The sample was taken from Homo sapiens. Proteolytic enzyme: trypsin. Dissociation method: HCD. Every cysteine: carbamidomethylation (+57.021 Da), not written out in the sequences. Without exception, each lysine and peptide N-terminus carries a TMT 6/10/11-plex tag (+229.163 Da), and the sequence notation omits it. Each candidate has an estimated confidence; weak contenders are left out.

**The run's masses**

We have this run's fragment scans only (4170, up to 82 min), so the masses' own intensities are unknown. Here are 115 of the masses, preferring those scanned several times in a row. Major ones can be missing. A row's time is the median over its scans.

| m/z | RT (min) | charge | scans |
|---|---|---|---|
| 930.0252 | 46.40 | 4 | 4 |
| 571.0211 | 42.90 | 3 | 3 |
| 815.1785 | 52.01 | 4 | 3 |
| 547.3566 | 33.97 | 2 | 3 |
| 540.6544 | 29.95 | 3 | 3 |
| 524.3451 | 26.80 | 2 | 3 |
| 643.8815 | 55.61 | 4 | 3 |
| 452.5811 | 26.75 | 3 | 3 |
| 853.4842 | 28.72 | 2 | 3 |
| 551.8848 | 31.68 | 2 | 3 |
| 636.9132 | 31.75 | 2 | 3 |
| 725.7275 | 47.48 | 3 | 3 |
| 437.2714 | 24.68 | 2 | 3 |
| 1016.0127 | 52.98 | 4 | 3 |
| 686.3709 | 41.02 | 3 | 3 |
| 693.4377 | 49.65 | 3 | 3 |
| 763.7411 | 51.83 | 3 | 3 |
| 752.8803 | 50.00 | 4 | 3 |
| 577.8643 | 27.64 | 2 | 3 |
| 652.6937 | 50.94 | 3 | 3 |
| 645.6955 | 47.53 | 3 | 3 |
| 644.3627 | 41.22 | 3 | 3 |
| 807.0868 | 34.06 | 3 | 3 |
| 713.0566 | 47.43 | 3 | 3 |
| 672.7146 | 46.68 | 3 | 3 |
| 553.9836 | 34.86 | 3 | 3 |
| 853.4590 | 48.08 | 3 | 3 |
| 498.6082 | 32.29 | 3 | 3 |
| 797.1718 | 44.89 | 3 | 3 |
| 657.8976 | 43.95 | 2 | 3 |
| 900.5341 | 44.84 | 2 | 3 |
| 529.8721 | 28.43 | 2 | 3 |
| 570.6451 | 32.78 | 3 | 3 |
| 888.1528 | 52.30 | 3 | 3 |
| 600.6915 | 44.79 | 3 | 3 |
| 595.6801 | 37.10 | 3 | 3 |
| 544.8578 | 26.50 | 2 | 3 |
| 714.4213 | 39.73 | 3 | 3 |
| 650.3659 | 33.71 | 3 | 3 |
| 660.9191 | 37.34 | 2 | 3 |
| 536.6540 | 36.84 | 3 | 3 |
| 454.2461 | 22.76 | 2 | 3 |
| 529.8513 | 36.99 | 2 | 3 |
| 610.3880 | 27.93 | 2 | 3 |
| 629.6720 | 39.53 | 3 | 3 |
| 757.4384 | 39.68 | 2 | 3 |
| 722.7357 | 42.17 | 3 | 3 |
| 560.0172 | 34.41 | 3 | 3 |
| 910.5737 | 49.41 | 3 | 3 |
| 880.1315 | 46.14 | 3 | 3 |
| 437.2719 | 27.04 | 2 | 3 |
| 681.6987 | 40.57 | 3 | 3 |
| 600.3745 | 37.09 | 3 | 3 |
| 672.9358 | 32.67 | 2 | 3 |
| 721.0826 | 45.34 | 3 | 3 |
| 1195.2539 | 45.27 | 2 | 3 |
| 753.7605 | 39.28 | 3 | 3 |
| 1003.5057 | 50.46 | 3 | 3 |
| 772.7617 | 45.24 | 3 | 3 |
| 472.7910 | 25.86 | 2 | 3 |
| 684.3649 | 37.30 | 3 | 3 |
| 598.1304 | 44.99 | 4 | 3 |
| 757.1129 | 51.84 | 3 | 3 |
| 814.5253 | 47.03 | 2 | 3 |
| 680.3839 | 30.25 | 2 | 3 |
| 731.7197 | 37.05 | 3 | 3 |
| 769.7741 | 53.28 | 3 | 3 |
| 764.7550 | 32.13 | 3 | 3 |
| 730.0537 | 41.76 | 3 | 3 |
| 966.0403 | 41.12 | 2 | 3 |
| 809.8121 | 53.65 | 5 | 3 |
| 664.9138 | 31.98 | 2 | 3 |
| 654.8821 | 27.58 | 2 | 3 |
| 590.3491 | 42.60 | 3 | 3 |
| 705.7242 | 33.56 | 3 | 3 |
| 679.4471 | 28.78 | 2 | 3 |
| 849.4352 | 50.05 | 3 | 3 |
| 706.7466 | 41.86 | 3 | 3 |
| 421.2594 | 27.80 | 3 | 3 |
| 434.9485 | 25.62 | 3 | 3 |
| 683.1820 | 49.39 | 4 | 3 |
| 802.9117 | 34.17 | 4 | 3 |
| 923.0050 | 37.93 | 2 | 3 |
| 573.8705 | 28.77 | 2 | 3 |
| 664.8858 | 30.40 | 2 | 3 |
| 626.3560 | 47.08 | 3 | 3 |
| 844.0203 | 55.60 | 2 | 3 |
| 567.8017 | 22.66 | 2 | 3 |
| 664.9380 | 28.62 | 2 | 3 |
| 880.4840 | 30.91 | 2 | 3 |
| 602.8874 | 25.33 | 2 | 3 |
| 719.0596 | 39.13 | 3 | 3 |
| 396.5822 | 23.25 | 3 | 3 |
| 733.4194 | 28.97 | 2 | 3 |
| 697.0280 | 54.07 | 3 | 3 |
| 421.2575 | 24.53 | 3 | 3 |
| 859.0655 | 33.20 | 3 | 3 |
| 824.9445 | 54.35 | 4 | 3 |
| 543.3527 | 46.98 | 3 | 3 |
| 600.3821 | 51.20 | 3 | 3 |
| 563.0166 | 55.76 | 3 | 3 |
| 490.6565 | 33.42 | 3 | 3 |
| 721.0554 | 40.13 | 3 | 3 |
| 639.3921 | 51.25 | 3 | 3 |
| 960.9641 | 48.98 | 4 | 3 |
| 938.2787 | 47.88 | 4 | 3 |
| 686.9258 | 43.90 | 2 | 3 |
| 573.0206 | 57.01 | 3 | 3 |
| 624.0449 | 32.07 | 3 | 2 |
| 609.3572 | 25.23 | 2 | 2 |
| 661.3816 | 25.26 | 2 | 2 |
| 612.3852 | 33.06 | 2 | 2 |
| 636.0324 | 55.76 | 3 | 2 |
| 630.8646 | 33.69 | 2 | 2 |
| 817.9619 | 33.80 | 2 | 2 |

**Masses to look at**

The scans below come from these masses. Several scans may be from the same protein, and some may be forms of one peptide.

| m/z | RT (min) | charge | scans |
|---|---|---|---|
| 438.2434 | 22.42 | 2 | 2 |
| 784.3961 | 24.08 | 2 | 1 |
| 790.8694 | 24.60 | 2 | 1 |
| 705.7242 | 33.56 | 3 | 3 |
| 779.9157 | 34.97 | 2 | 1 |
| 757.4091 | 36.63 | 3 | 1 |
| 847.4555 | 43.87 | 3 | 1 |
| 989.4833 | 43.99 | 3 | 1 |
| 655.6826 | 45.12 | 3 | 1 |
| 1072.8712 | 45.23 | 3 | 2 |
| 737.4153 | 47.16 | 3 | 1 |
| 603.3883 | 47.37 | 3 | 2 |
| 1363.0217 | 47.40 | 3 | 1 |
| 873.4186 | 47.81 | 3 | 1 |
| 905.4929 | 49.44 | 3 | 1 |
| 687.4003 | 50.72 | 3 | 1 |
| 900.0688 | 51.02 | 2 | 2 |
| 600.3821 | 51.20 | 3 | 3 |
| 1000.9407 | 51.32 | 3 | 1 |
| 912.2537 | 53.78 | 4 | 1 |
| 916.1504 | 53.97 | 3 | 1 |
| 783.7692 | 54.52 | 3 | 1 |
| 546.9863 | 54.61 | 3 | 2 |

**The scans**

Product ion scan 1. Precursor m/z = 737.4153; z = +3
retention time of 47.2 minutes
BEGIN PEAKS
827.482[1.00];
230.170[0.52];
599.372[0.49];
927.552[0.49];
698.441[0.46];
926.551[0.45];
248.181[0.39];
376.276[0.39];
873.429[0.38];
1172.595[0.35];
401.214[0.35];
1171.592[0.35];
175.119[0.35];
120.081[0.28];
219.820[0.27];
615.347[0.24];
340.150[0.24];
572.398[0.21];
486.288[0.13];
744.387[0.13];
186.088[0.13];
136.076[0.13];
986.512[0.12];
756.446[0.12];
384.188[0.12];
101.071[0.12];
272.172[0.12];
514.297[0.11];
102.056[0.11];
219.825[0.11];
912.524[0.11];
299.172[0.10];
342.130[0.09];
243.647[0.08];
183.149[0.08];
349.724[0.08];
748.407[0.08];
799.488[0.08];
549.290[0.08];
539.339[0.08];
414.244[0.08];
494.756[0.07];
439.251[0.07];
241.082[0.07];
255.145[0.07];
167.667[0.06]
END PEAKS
Peptide call: QQLVEVIGQLEETLPER - 99%
Source protein: Synemin (SYNM, O15061)
Assignments: 175.119: y(1) | 401.214: y(3) | 514.297: y(4) | 615.347: y(5) | 744.387: y(6) | 873.429: y(7) | 986.512: y(8) | 1171.592: y(10) | 486.288: b(2) | 599.372: b(3) | 698.441: b(4) | 827.482: b(5) | 926.551: b(6) | 384.188: y(3)-NH3 | 299.172: y(5)-H2O 2+ | 799.488: a(5) | 186.088: internal-GQ | 101.071: immonium Q | 102.056: immonium E | 230.170: cleaved tag | 927.552: b(6) isotope | 1172.595: y(10) isotope

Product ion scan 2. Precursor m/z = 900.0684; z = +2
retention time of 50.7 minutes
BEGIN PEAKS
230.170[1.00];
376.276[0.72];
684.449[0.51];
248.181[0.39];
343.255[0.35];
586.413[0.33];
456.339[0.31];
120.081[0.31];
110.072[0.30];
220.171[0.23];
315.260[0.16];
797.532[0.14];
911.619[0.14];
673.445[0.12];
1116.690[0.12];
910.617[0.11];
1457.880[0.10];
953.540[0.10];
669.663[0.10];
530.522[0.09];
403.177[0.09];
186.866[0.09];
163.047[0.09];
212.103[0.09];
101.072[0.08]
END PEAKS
Peptide call: IILDLISESPIK - 99%
Source protein: Heterogeneous nuclear ribonucleoprotein K (HNRNPK, P61978)
Assignments: 376.276: y(1) | 586.413: y(3) | 673.445: y(4) | 343.255: b(1) | 456.339: b(2) | 684.449: b(4) | 797.532: b(5) | 910.617: b(6) | 315.260: a(1) | 230.170: cleaved tag

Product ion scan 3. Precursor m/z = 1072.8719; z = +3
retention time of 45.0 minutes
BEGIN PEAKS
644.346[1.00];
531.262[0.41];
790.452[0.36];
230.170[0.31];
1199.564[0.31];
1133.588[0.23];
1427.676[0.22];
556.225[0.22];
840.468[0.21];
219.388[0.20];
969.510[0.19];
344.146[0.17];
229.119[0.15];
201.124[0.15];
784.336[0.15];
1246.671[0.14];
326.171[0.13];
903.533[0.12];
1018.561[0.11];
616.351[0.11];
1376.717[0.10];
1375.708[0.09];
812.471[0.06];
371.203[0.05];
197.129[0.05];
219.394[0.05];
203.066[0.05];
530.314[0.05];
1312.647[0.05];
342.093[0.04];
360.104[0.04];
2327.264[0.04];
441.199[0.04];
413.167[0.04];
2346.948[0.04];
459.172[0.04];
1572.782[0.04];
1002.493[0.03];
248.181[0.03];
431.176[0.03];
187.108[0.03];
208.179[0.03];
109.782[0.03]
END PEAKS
Peptide call: DGELPVEDDIDLSDVELDDLGKDEL - 99%
Source protein: Protein disulfide-isomerase A6 (PDIA6, Q15084)
Assignments: 790.452: y(5) | 903.533: y(6) | 1018.561: y(7) | 1133.588: y(8) | 1246.671: y(9) | 1375.708: y(10) | 531.262: b(3) | 644.346: b(4) | 840.468: b(6) | 969.510: b(7) | 1199.564: b(9) | 1312.647: b(10) | 1427.676: b(11) | 1572.782: y(12)-NH3 | 616.351: a(4) | 812.471: a(6) | 197.129: internal-PV | 201.124: internal-LS | 203.066: internal-SD | 229.119: internal-VE | 326.171: internal-PVE | 342.093: internal-EDD-H2O | 344.146: internal-VED | 360.104: internal-EDD | 431.176: internal-DLSD | 441.199: internal-PVED | 459.172: internal-VEDD | 530.314: internal-GKD | 556.225: internal-PVEDD | 230.170: cleaved tag | 1376.717: y(10) isotope

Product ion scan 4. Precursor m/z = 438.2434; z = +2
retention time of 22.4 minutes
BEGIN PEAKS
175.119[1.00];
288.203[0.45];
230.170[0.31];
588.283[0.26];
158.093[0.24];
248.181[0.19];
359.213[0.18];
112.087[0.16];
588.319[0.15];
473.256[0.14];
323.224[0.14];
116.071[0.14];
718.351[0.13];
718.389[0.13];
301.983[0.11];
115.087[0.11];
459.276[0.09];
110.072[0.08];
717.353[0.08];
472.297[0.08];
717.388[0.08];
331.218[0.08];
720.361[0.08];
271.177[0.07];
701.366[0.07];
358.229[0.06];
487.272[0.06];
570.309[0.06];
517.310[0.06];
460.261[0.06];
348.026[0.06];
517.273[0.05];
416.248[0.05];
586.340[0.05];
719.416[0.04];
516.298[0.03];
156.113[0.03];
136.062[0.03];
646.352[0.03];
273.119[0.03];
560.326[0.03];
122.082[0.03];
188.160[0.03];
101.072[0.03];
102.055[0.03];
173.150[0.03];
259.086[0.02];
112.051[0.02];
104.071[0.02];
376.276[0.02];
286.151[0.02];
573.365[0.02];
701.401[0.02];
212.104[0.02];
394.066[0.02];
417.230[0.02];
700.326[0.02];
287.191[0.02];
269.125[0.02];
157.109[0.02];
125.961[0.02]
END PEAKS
Peptide call: not identified

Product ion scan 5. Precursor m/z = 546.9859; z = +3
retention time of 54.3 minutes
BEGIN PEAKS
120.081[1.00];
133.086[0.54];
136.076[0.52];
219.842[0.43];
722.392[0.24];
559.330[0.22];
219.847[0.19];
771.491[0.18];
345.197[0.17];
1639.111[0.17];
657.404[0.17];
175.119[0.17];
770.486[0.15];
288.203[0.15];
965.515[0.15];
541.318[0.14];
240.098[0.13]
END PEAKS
Peptide call: DITYFIQQLLR - 99%
Source protein: Actin-related protein 3 (ACTR3, P61158) (or a close relative)
Assignments: 175.119: y(1) | 288.203: y(2) | 657.404: y(5) | 770.486: y(6) | 345.197: b(1) | 559.330: b(3) | 722.392: b(4) | 120.081: immonium F | 136.076: immonium Y

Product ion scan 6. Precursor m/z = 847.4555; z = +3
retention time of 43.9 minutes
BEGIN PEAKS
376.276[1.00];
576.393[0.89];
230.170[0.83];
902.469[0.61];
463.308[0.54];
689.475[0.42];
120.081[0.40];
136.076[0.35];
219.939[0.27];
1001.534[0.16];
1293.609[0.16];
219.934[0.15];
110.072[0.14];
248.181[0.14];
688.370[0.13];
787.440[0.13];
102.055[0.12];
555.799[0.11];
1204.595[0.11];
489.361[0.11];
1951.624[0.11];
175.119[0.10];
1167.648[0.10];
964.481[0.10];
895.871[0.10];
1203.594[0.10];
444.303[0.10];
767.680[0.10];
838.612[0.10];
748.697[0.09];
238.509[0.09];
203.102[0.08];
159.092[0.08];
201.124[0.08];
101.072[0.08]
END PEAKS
Peptide call: LTEDVDVSDEAGLDYLLSK - 99%
Source protein: Synemin (SYNM, O15061)
Assignments: 376.276: y(1) | 463.308: y(2) | 576.393: y(3) | 689.475: y(4) | 444.303: b(2) | 688.370: b(4) | 787.440: b(5) | 902.469: b(6) | 1001.534: b(7) | 1203.594: b(9) | 201.124: internal-LS | 102.055: immonium E | 136.076: immonium Y | 230.170: cleaved tag | 1204.595: b(9) isotope

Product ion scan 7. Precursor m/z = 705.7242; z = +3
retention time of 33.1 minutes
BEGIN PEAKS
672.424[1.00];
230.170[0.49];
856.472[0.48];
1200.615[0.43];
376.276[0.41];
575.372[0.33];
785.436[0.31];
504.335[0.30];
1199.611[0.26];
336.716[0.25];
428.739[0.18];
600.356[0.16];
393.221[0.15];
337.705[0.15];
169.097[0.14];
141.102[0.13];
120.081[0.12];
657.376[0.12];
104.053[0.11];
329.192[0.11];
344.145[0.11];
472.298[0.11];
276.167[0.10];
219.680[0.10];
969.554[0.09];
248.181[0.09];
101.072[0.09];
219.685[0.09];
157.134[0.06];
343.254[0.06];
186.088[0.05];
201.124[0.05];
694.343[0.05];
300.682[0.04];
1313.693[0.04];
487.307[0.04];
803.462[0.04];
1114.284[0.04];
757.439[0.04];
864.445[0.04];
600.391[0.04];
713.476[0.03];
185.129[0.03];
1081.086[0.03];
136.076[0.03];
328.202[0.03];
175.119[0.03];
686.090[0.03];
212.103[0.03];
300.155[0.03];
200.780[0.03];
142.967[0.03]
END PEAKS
Peptide call: LEQGQAIDDLMPAQK - 99%
Source protein: Creatine kinase B-type (CKB, P12277)
Assignments: 376.276: y(1) | 504.335: y(2) | 575.372: y(3) | 672.424: y(4) | 336.716: y(4) 2+ | 803.462: y(5) | 343.254: b(1) | 472.298: b(2) | 600.356: b(3) | 657.376: b(4) | 785.436: b(5) | 856.472: b(6) | 969.554: b(7) | 1199.611: b(9) | 487.307: y(2)-NH3 | 328.202: y(4)-NH3 2+ | 1313.693: y(10)-NH3 | 757.439: a(5) | 141.102: internal-PA-CO | 157.134: internal-AI-CO | 169.097: internal-PA | 185.129: internal-AI | 186.088: internal-QG | 300.155: internal-AID | 344.145: internal-IDD | 101.072: immonium Q | 104.053: immonium M | 230.170: cleaved tag

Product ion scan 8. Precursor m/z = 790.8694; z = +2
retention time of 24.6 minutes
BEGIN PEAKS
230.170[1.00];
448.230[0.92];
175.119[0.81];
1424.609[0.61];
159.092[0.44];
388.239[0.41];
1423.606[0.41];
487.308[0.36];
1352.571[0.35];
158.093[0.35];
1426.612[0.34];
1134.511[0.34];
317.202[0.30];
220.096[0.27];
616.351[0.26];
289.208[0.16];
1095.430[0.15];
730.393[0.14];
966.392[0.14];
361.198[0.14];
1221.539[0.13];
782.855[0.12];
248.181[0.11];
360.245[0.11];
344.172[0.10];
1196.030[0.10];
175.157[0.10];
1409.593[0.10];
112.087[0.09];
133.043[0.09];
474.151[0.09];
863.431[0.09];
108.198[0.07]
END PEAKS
Peptide call: SAVENCQDSWR - 99%
Source protein: 6-phosphogluconate dehydrogenase, decarboxylating (PGD, P52209)
Assignments: 175.119: y(1) | 361.198: y(2) | 448.230: y(3) | 317.202: b(1) | 388.239: b(2) | 487.308: b(3) | 616.351: b(4) | 730.393: b(5) | 158.093: y(1)-NH3 | 344.172: y(2)-NH3 | 289.208: a(1) | 360.245: a(2) | 112.087: immonium R-NH3 | 133.043: immonium C(cam) | 159.092: immonium W | 230.170: cleaved tag

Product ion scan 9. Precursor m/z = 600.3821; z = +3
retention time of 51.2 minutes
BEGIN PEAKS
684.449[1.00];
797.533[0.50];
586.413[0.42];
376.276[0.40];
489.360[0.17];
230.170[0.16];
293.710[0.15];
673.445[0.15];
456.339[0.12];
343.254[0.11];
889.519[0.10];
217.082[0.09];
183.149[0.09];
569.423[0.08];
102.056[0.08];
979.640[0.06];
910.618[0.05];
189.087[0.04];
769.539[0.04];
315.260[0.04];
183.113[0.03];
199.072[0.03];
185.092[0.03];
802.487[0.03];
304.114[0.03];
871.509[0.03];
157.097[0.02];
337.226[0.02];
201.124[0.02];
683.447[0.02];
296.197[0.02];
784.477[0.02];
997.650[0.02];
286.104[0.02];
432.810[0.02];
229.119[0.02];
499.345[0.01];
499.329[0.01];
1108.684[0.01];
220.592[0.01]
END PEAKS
The same neutral mass as scan 2, in a different charge state and at about the same time. Shared peaks include scan 2's b(1), b(2), b(4), b(5), b(6), y(1), y(3) and y(4).
Peptide call: IILDLISESPIK - 99%
Source protein: Heterogeneous nuclear ribonucleoprotein K (HNRNPK, P61978)
Assignments: 376.276: y(1) | 489.360: y(2) | 586.413: y(3) | 293.710: y(3) 2+ | 673.445: y(4) | 337.226: y(4) 2+ | 802.487: y(5) | 889.519: y(6) | 343.254: b(1) | 456.339: b(2) | 569.423: b(3) | 684.449: b(4) | 797.533: b(5) | 910.618: b(6) | 997.650: b(7) | 784.477: y(5)-H2O | 871.509: y(6)-H2O | 979.640: b(7)-H2O | 1108.684: b(8)-H2O | 315.260: a(1) | 769.539: a(5) | 157.097: internal-SP-CO | 183.113: internal-IS-H2O | 185.092: internal-SP | 189.087: internal-SE-CO | 199.072: internal-SE-H2O | 201.124: internal-IS | 217.082: internal-SE | 229.119: internal-LD | 286.104: internal-SES-H2O | 304.114: internal-SES | 102.056: immonium E | 230.170: cleaved tag

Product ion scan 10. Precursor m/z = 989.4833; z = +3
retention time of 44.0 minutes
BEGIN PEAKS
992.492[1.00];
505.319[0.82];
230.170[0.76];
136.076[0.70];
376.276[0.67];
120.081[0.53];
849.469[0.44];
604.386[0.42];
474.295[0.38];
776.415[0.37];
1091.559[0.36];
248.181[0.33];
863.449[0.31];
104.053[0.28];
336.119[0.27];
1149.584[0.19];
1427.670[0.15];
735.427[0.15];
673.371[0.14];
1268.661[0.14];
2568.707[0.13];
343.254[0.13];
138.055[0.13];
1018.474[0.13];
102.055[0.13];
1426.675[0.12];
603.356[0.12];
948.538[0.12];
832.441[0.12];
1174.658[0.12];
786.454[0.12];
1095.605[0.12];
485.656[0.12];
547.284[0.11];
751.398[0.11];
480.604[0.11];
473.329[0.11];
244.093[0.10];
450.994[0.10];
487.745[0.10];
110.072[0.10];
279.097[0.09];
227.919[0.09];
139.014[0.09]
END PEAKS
Peptide call: IMQSSSEVGYDAMAGDFVNMVEK - 99%
Source protein: 60 kDa heat shock protein, mitochondrial (HSPD1, P10809)
Assignments: 376.276: y(1) | 505.319: y(2) | 604.386: y(3) | 735.427: y(4) | 849.469: y(5) | 948.538: y(6) | 1095.605: y(7) | 343.254: b(1) | 474.295: b(2) | 776.415: b(5) | 863.449: b(6) | 992.492: b(7) | 1091.559: b(8) | 1426.675: b(11) | 832.441: y(5)-NH3 | 244.093: internal-AGD | 279.097: internal-YD | 336.119: internal-GYD | 102.055: immonium E | 104.053: immonium M | 120.081: immonium F | 136.076: immonium Y | 230.170: cleaved tag | 1427.670: b(11) isotope

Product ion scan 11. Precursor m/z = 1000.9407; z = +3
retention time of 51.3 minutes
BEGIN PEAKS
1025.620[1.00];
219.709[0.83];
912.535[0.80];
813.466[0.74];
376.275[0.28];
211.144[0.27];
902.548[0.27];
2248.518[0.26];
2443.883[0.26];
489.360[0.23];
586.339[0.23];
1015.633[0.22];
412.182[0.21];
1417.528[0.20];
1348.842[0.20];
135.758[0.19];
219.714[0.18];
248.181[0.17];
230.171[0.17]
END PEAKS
Peptide call: GIEGVQVIPLIPGAGEIIIADNIIK - 90%
Source protein: ATP-binding cassette sub-family D member 3 (ABCD3, P28288)
Assignments: 376.275: y(1) | 489.360: y(2) | 902.548: y(6) | 1015.633: y(7) | 586.339: b(4) | 813.466: b(6) | 912.535: b(7) | 1025.620: b(8) | 1348.842: b(11) | 211.144: internal-IP | 412.182: internal-PGAGE | 230.171: cleaved tag

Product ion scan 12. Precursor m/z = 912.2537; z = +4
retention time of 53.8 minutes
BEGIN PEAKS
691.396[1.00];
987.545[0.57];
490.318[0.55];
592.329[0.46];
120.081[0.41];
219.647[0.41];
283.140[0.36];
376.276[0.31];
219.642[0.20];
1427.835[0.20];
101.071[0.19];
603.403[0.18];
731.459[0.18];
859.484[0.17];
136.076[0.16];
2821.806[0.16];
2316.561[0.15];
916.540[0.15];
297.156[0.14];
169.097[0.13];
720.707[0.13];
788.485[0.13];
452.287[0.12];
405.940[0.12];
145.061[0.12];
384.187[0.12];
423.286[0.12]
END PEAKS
Peptide call: FQSVPAQPGQTSPLLQYFGILLDQGQLNK - 90%
Source protein: Clathrin heavy chain 1 (CLTC, Q00610)
Assignments: 376.276: y(1) | 490.318: y(2) | 603.403: y(3) | 731.459: y(4) | 788.485: y(5) | 916.540: y(6) | 1427.835: y(11) | 592.329: b(3) | 691.396: b(4) | 859.484: b(6) | 987.545: b(7) | 169.097: internal-PA | 283.140: internal-QPG | 297.156: internal-PAQ | 384.187: internal-PGQT | 452.287: internal-PLLQ | 101.071: immonium Q | 120.081: immonium F | 136.076: immonium Y

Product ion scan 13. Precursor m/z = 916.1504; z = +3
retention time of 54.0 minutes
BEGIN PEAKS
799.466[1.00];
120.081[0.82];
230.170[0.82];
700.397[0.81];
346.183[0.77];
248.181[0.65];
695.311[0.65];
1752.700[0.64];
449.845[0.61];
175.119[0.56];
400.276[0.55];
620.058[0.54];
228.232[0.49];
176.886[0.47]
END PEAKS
Peptide call: AVWNVLGNLSEIQGEVLSFDGNR - 90%
Source protein: BAG family molecular chaperone regulator 5 (BAG5, Q9UL15)
Assignments: 175.119: y(1) | 346.183: y(3) | 695.311: y(6) | 400.276: b(2) | 700.397: b(4) | 799.466: b(5) | 120.081: immonium F | 230.170: cleaved tag

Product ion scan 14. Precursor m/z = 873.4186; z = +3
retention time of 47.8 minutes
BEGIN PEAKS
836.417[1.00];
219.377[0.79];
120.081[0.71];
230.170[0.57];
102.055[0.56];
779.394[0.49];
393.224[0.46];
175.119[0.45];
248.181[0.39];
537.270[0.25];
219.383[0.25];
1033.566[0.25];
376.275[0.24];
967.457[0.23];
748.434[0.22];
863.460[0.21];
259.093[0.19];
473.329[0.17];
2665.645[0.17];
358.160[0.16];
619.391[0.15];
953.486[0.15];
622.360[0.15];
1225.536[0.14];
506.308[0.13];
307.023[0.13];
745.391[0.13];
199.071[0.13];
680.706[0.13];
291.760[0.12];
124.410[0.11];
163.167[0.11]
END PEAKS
Peptide call: FCLEGMEESGSEGLDELIFAR - 99%
Source protein: Cytosolic non-specific dipeptidase (CNDP2, Q96KP4)
Assignments: 175.119: y(1) | 393.224: y(3) | 506.308: y(4) | 619.391: y(5) | 748.434: y(6) | 863.460: y(7) | 1033.566: y(9) | 537.270: b(2) | 779.394: b(4) | 836.417: b(5) | 967.457: b(6) | 1225.536: b(8) | 622.360: a(3) | 259.093: internal-EE | 358.160: internal-LDE | 102.055: immonium E | 120.081: immonium F | 230.170: cleaved tag

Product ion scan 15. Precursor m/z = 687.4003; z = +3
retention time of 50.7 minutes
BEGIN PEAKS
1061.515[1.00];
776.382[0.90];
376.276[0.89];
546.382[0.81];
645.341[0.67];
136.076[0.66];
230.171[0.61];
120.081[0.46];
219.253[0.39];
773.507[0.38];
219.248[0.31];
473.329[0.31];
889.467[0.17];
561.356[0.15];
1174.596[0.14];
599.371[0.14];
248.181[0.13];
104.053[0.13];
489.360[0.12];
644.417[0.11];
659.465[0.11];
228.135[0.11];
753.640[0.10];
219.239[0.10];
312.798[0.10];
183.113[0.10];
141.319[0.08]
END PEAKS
Peptide call: SAEQMIGDIINLGLK - 99%
Source protein: Synemin (SYNM, O15061)
Assignments: 376.276: y(1) | 489.360: y(2) | 546.382: y(3) | 659.465: y(4) | 773.507: y(5) | 645.341: b(4) | 776.382: b(5) | 889.467: b(6) | 1061.515: b(8) | 1174.596: b(9) | 228.135: internal-IN | 104.053: immonium M | 230.171: cleaved tag

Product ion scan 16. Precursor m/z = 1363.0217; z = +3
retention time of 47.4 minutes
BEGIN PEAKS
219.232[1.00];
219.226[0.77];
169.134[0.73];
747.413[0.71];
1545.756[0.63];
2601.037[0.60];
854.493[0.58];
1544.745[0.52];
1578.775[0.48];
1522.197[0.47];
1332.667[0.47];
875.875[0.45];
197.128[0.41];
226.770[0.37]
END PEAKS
Peptide call: SNGLGPVMSGNTAYPVISCPPLTPDWGVQDVWSSLR - 60%
Source protein: Bifunctional phosphoribosylaminoimidazole carboxylase/phosphoribosylaminoimidazole succinocarboxamide synthetase (PAICS, P22234), if the peptide is right
Assignments: 747.413: y(6) | 1332.667: y(11) | 1544.745: y(13) | 854.493: b(7) | 1578.775: b(14) | 1545.756: y(13) isotope

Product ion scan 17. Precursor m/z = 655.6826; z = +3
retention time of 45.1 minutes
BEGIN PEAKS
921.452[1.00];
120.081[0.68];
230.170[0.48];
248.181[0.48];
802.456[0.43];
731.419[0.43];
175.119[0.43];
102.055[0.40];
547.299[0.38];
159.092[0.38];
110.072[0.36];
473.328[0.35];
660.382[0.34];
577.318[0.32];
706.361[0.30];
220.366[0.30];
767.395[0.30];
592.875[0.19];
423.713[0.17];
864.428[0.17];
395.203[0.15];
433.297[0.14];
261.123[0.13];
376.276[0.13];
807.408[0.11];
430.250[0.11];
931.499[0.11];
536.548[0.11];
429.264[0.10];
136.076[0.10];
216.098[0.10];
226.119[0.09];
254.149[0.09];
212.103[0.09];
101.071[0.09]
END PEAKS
Peptide call: EAFETGGLEAALSWVR - 99%
Source protein: Immunity-related GTPase family Q protein (IRGQ, Q8WZA9)
Assignments: 175.119: y(1) | 547.299: y(4) | 660.382: y(5) | 731.419: y(6) | 802.456: y(7) | 931.499: y(8) | 430.250: b(2) | 577.318: b(3) | 706.361: b(4) | 807.408: b(5) | 864.428: b(6) | 921.452: b(7) | 216.098: internal-TGG | 102.055: immonium E | 120.081: immonium F | 159.092: immonium W | 230.170: cleaved tag

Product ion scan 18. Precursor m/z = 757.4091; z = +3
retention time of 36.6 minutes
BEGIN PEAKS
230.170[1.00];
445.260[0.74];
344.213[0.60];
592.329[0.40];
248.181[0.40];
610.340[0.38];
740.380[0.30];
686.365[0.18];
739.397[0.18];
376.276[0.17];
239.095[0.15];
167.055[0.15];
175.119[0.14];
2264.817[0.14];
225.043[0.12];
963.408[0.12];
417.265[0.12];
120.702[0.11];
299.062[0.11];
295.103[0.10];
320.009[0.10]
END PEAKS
Peptide call: unknown

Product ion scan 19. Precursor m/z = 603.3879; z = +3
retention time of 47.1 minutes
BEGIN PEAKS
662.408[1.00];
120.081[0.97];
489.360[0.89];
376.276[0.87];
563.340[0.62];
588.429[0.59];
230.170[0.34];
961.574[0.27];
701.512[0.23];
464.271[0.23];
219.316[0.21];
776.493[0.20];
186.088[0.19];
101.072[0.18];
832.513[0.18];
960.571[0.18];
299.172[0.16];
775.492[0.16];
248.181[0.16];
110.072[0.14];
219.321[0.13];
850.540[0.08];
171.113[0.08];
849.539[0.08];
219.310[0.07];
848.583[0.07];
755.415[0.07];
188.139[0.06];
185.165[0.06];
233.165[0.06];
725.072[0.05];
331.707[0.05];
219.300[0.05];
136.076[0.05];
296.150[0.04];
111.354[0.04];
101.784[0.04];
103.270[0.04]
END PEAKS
Peptide call: AYVVLGQFLVLK - 99%
Source protein: Barrier-to-autointegration factor (BANF1, O75531)
Assignments: 376.276: y(1) | 489.360: y(2) | 588.429: y(3) | 701.512: y(4) | 848.583: y(5) | 464.271: b(2) | 563.340: b(3) | 662.408: b(4) | 775.492: b(5) | 832.513: b(6) | 960.571: b(7) | 171.113: internal-LG | 186.088: internal-GQ | 299.172: internal-LGQ | 101.072: immonium Q | 120.081: immonium F | 136.076: immonium Y | 230.170: cleaved tag

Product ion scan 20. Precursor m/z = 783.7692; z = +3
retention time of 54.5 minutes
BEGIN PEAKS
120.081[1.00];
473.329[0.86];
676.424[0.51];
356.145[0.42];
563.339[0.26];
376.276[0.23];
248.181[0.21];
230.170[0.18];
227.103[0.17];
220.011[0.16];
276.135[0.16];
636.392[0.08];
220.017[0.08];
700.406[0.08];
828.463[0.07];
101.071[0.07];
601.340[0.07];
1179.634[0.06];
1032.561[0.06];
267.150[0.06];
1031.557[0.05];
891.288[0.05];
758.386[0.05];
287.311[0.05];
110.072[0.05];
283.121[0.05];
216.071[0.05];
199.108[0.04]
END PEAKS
Peptide call: YGLIPEEFFQFLYPK - 90%
Source protein: ATP synthase peripheral stalk subunit b, mitochondrial (ATP5PB, P24539)
Assignments: 376.276: y(1) | 473.329: y(2) | 636.392: y(3) | 563.339: b(3) | 676.424: b(4) | 1031.557: b(7) | 199.108: internal-PE-CO | 227.103: internal-PE | 276.135: internal-FQ | 356.145: internal-PEE | 101.071: immonium Q | 120.081: immonium F | 230.170: cleaved tag | 1032.561: b(7) isotope

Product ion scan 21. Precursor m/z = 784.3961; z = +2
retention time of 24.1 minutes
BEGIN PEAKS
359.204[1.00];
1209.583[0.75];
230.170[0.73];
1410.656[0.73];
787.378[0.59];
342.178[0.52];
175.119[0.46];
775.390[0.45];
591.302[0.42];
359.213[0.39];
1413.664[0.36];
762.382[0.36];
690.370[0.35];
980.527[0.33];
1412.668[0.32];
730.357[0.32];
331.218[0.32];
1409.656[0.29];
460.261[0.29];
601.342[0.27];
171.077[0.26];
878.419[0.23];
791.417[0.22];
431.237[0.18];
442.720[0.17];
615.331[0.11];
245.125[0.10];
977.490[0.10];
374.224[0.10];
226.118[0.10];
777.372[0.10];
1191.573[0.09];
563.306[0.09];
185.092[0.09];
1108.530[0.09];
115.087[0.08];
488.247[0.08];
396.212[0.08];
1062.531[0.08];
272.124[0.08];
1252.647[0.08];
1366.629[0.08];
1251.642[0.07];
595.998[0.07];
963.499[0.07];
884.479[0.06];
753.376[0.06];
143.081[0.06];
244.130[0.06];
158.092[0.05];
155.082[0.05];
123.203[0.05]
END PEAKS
Peptide call: ETMVTSTTEPSR - 99%
Source protein: Glucosidase 2 subunit beta (PRKCSH, P14314)
Assignments: 175.119: y(1) | 359.204: y(3) | 488.247: y(4) | 777.372: y(7) | 878.419: y(8) | 977.490: y(9) | 1108.530: y(10) | 359.213: b(1) | 460.261: b(2) | 591.302: b(3) | 690.370: b(4) | 791.417: b(5) | 1209.583: b(9) | 158.092: y(1)-NH3 | 245.125: y(2)-NH3 | 342.178: y(3)-NH3 | 1062.531: b(8)-H2O | 1191.573: b(9)-H2O | 331.218: a(1) | 563.306: a(3) | 775.390: prec-H2O 2+ | 185.092: internal-PS | 230.170: cleaved tag

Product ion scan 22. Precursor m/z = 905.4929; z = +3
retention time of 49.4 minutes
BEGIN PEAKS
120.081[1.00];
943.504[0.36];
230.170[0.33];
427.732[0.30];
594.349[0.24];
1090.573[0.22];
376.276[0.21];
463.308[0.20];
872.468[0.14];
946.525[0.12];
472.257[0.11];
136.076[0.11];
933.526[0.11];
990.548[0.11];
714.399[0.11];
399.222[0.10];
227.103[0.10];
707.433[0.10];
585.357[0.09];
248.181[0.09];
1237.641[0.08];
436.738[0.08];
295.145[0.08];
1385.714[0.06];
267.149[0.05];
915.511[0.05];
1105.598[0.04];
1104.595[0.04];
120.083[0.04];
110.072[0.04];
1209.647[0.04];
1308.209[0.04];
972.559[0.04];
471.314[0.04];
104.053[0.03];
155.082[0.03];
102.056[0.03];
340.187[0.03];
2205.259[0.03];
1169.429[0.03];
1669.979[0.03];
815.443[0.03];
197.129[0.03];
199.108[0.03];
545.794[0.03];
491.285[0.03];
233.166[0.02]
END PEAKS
Peptide call: AVANETGAFFFLINGPEIMSK - 99%
Source protein: Transitional endoplasmic reticulum ATPase (VCP, P55072)
Assignments: 376.276: y(1) | 463.308: y(2) | 594.349: y(3) | 707.433: y(4) | 933.526: y(6) | 990.548: y(7) | 1104.595: y(8) | 471.314: b(3) | 585.357: b(4) | 714.399: b(5) | 815.443: b(6) | 872.468: b(7) | 943.504: b(8) | 1090.573: b(9) | 1237.641: b(10) | 915.511: y(6)-H2O | 1209.647: a(10) | 155.082: internal-GP | 199.108: internal-PE-CO | 227.103: internal-PE | 267.149: internal-FF-CO | 295.145: internal-FF | 340.187: internal-PEI | 102.056: immonium E | 104.053: immonium M | 120.081: immonium F | 230.170: cleaved tag | 1105.598: y(8) isotope

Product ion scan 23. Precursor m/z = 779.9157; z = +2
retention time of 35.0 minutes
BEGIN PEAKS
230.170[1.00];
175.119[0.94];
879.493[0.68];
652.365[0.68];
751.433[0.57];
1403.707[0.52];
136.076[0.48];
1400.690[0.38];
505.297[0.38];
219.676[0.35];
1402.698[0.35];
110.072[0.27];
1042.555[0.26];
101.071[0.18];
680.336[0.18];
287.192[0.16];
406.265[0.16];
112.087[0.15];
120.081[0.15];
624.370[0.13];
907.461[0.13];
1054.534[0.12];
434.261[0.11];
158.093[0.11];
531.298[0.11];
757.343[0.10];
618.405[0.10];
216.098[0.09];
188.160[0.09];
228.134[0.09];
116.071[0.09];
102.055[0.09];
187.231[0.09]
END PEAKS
Peptide call: GFAFVQYVNER - 99%
Source protein: Heterogeneous nuclear ribonucleoproteins C1/C2 (HNRNPC, P07910)
Assignments: 175.119: y(1) | 680.336: y(5) | 907.461: y(7) | 1054.534: y(8) | 287.192: b(1) | 434.261: b(2) | 505.297: b(3) | 652.365: b(4) | 751.433: b(5) | 879.493: b(6) | 1042.555: b(7) | 158.093: y(1)-NH3 | 406.265: a(2) | 624.370: a(4) | 228.134: internal-VQ | 101.071: immonium Q | 102.055: immonium E | 112.087: immonium R-NH3 | 120.081: immonium F | 136.076: immonium Y | 230.170: cleaved tag

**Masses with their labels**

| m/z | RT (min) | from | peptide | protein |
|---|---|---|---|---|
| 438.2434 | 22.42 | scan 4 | unknown | - |
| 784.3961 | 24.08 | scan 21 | ETMVTSTTEPSR | PRKCSH |
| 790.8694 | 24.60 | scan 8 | SAVENCQDSWR | PGD |
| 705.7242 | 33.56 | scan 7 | LEQGQAIDDLMPAQK | CKB |
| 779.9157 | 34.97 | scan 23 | GFAFVQYVNER | HNRNPC |
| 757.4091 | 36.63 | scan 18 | unknown | - |
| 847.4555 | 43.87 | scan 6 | LTEDVDVSDEAGLDYLLSK | SYNM |
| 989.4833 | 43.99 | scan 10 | IMQSSSEVGYDAMAGDFVNMVEK | HSPD1 |
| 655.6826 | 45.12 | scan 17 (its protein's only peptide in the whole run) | EAFETGGLEAALSWVR | IRGQ (rests on one peptide) |
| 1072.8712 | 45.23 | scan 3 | DGELPVEDDIDLSDVELDDLGKDEL | PDIA6 |
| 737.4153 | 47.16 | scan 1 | QQLVEVIGQLEETLPER | SYNM |
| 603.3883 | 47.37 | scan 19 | AYVVLGQFLVLK | BANF1 |
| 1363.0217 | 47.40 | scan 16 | SNGLGPVMSGNTAYPVISCPPLTPDWGVQDVWSSLR (uncertain) | PAICS, if the peptide is right |
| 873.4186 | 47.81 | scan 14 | FCLEGMEESGSEGLDELIFAR | CNDP2 |
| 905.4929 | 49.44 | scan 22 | AVANETGAFFFLINGPEIMSK | VCP |
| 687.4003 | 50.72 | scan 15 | SAEQMIGDIINLGLK | SYNM |
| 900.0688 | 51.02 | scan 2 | IILDLISESPIK | HNRNPK |
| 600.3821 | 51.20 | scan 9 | IILDLISESPIK | HNRNPK |
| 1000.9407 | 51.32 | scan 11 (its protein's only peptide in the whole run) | GIEGVQVIPLIPGAGEIIIADNIIK | ABCD3 (rests on one peptide) |
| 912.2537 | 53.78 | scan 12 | FQSVPAQPGQTSPLLQYFGILLDQGQLNK | CLTC |
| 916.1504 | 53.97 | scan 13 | AVWNVLGNLSEIQGEVLSFDGNR | BAG5 |
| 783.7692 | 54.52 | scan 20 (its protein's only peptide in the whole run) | YGLIPEEFFQFLYPK | ATP5PB (rests on one peptide) |
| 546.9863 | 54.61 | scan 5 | DITYFIQQLLR | ACTR3 (or a close relative) |

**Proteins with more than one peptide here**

- Scans 1, 6 and 15: 3 peptides of Synemin (SYNM, O15061). These scans cover residues 692-710, 721-735 and 947-963 of its 1565 residues.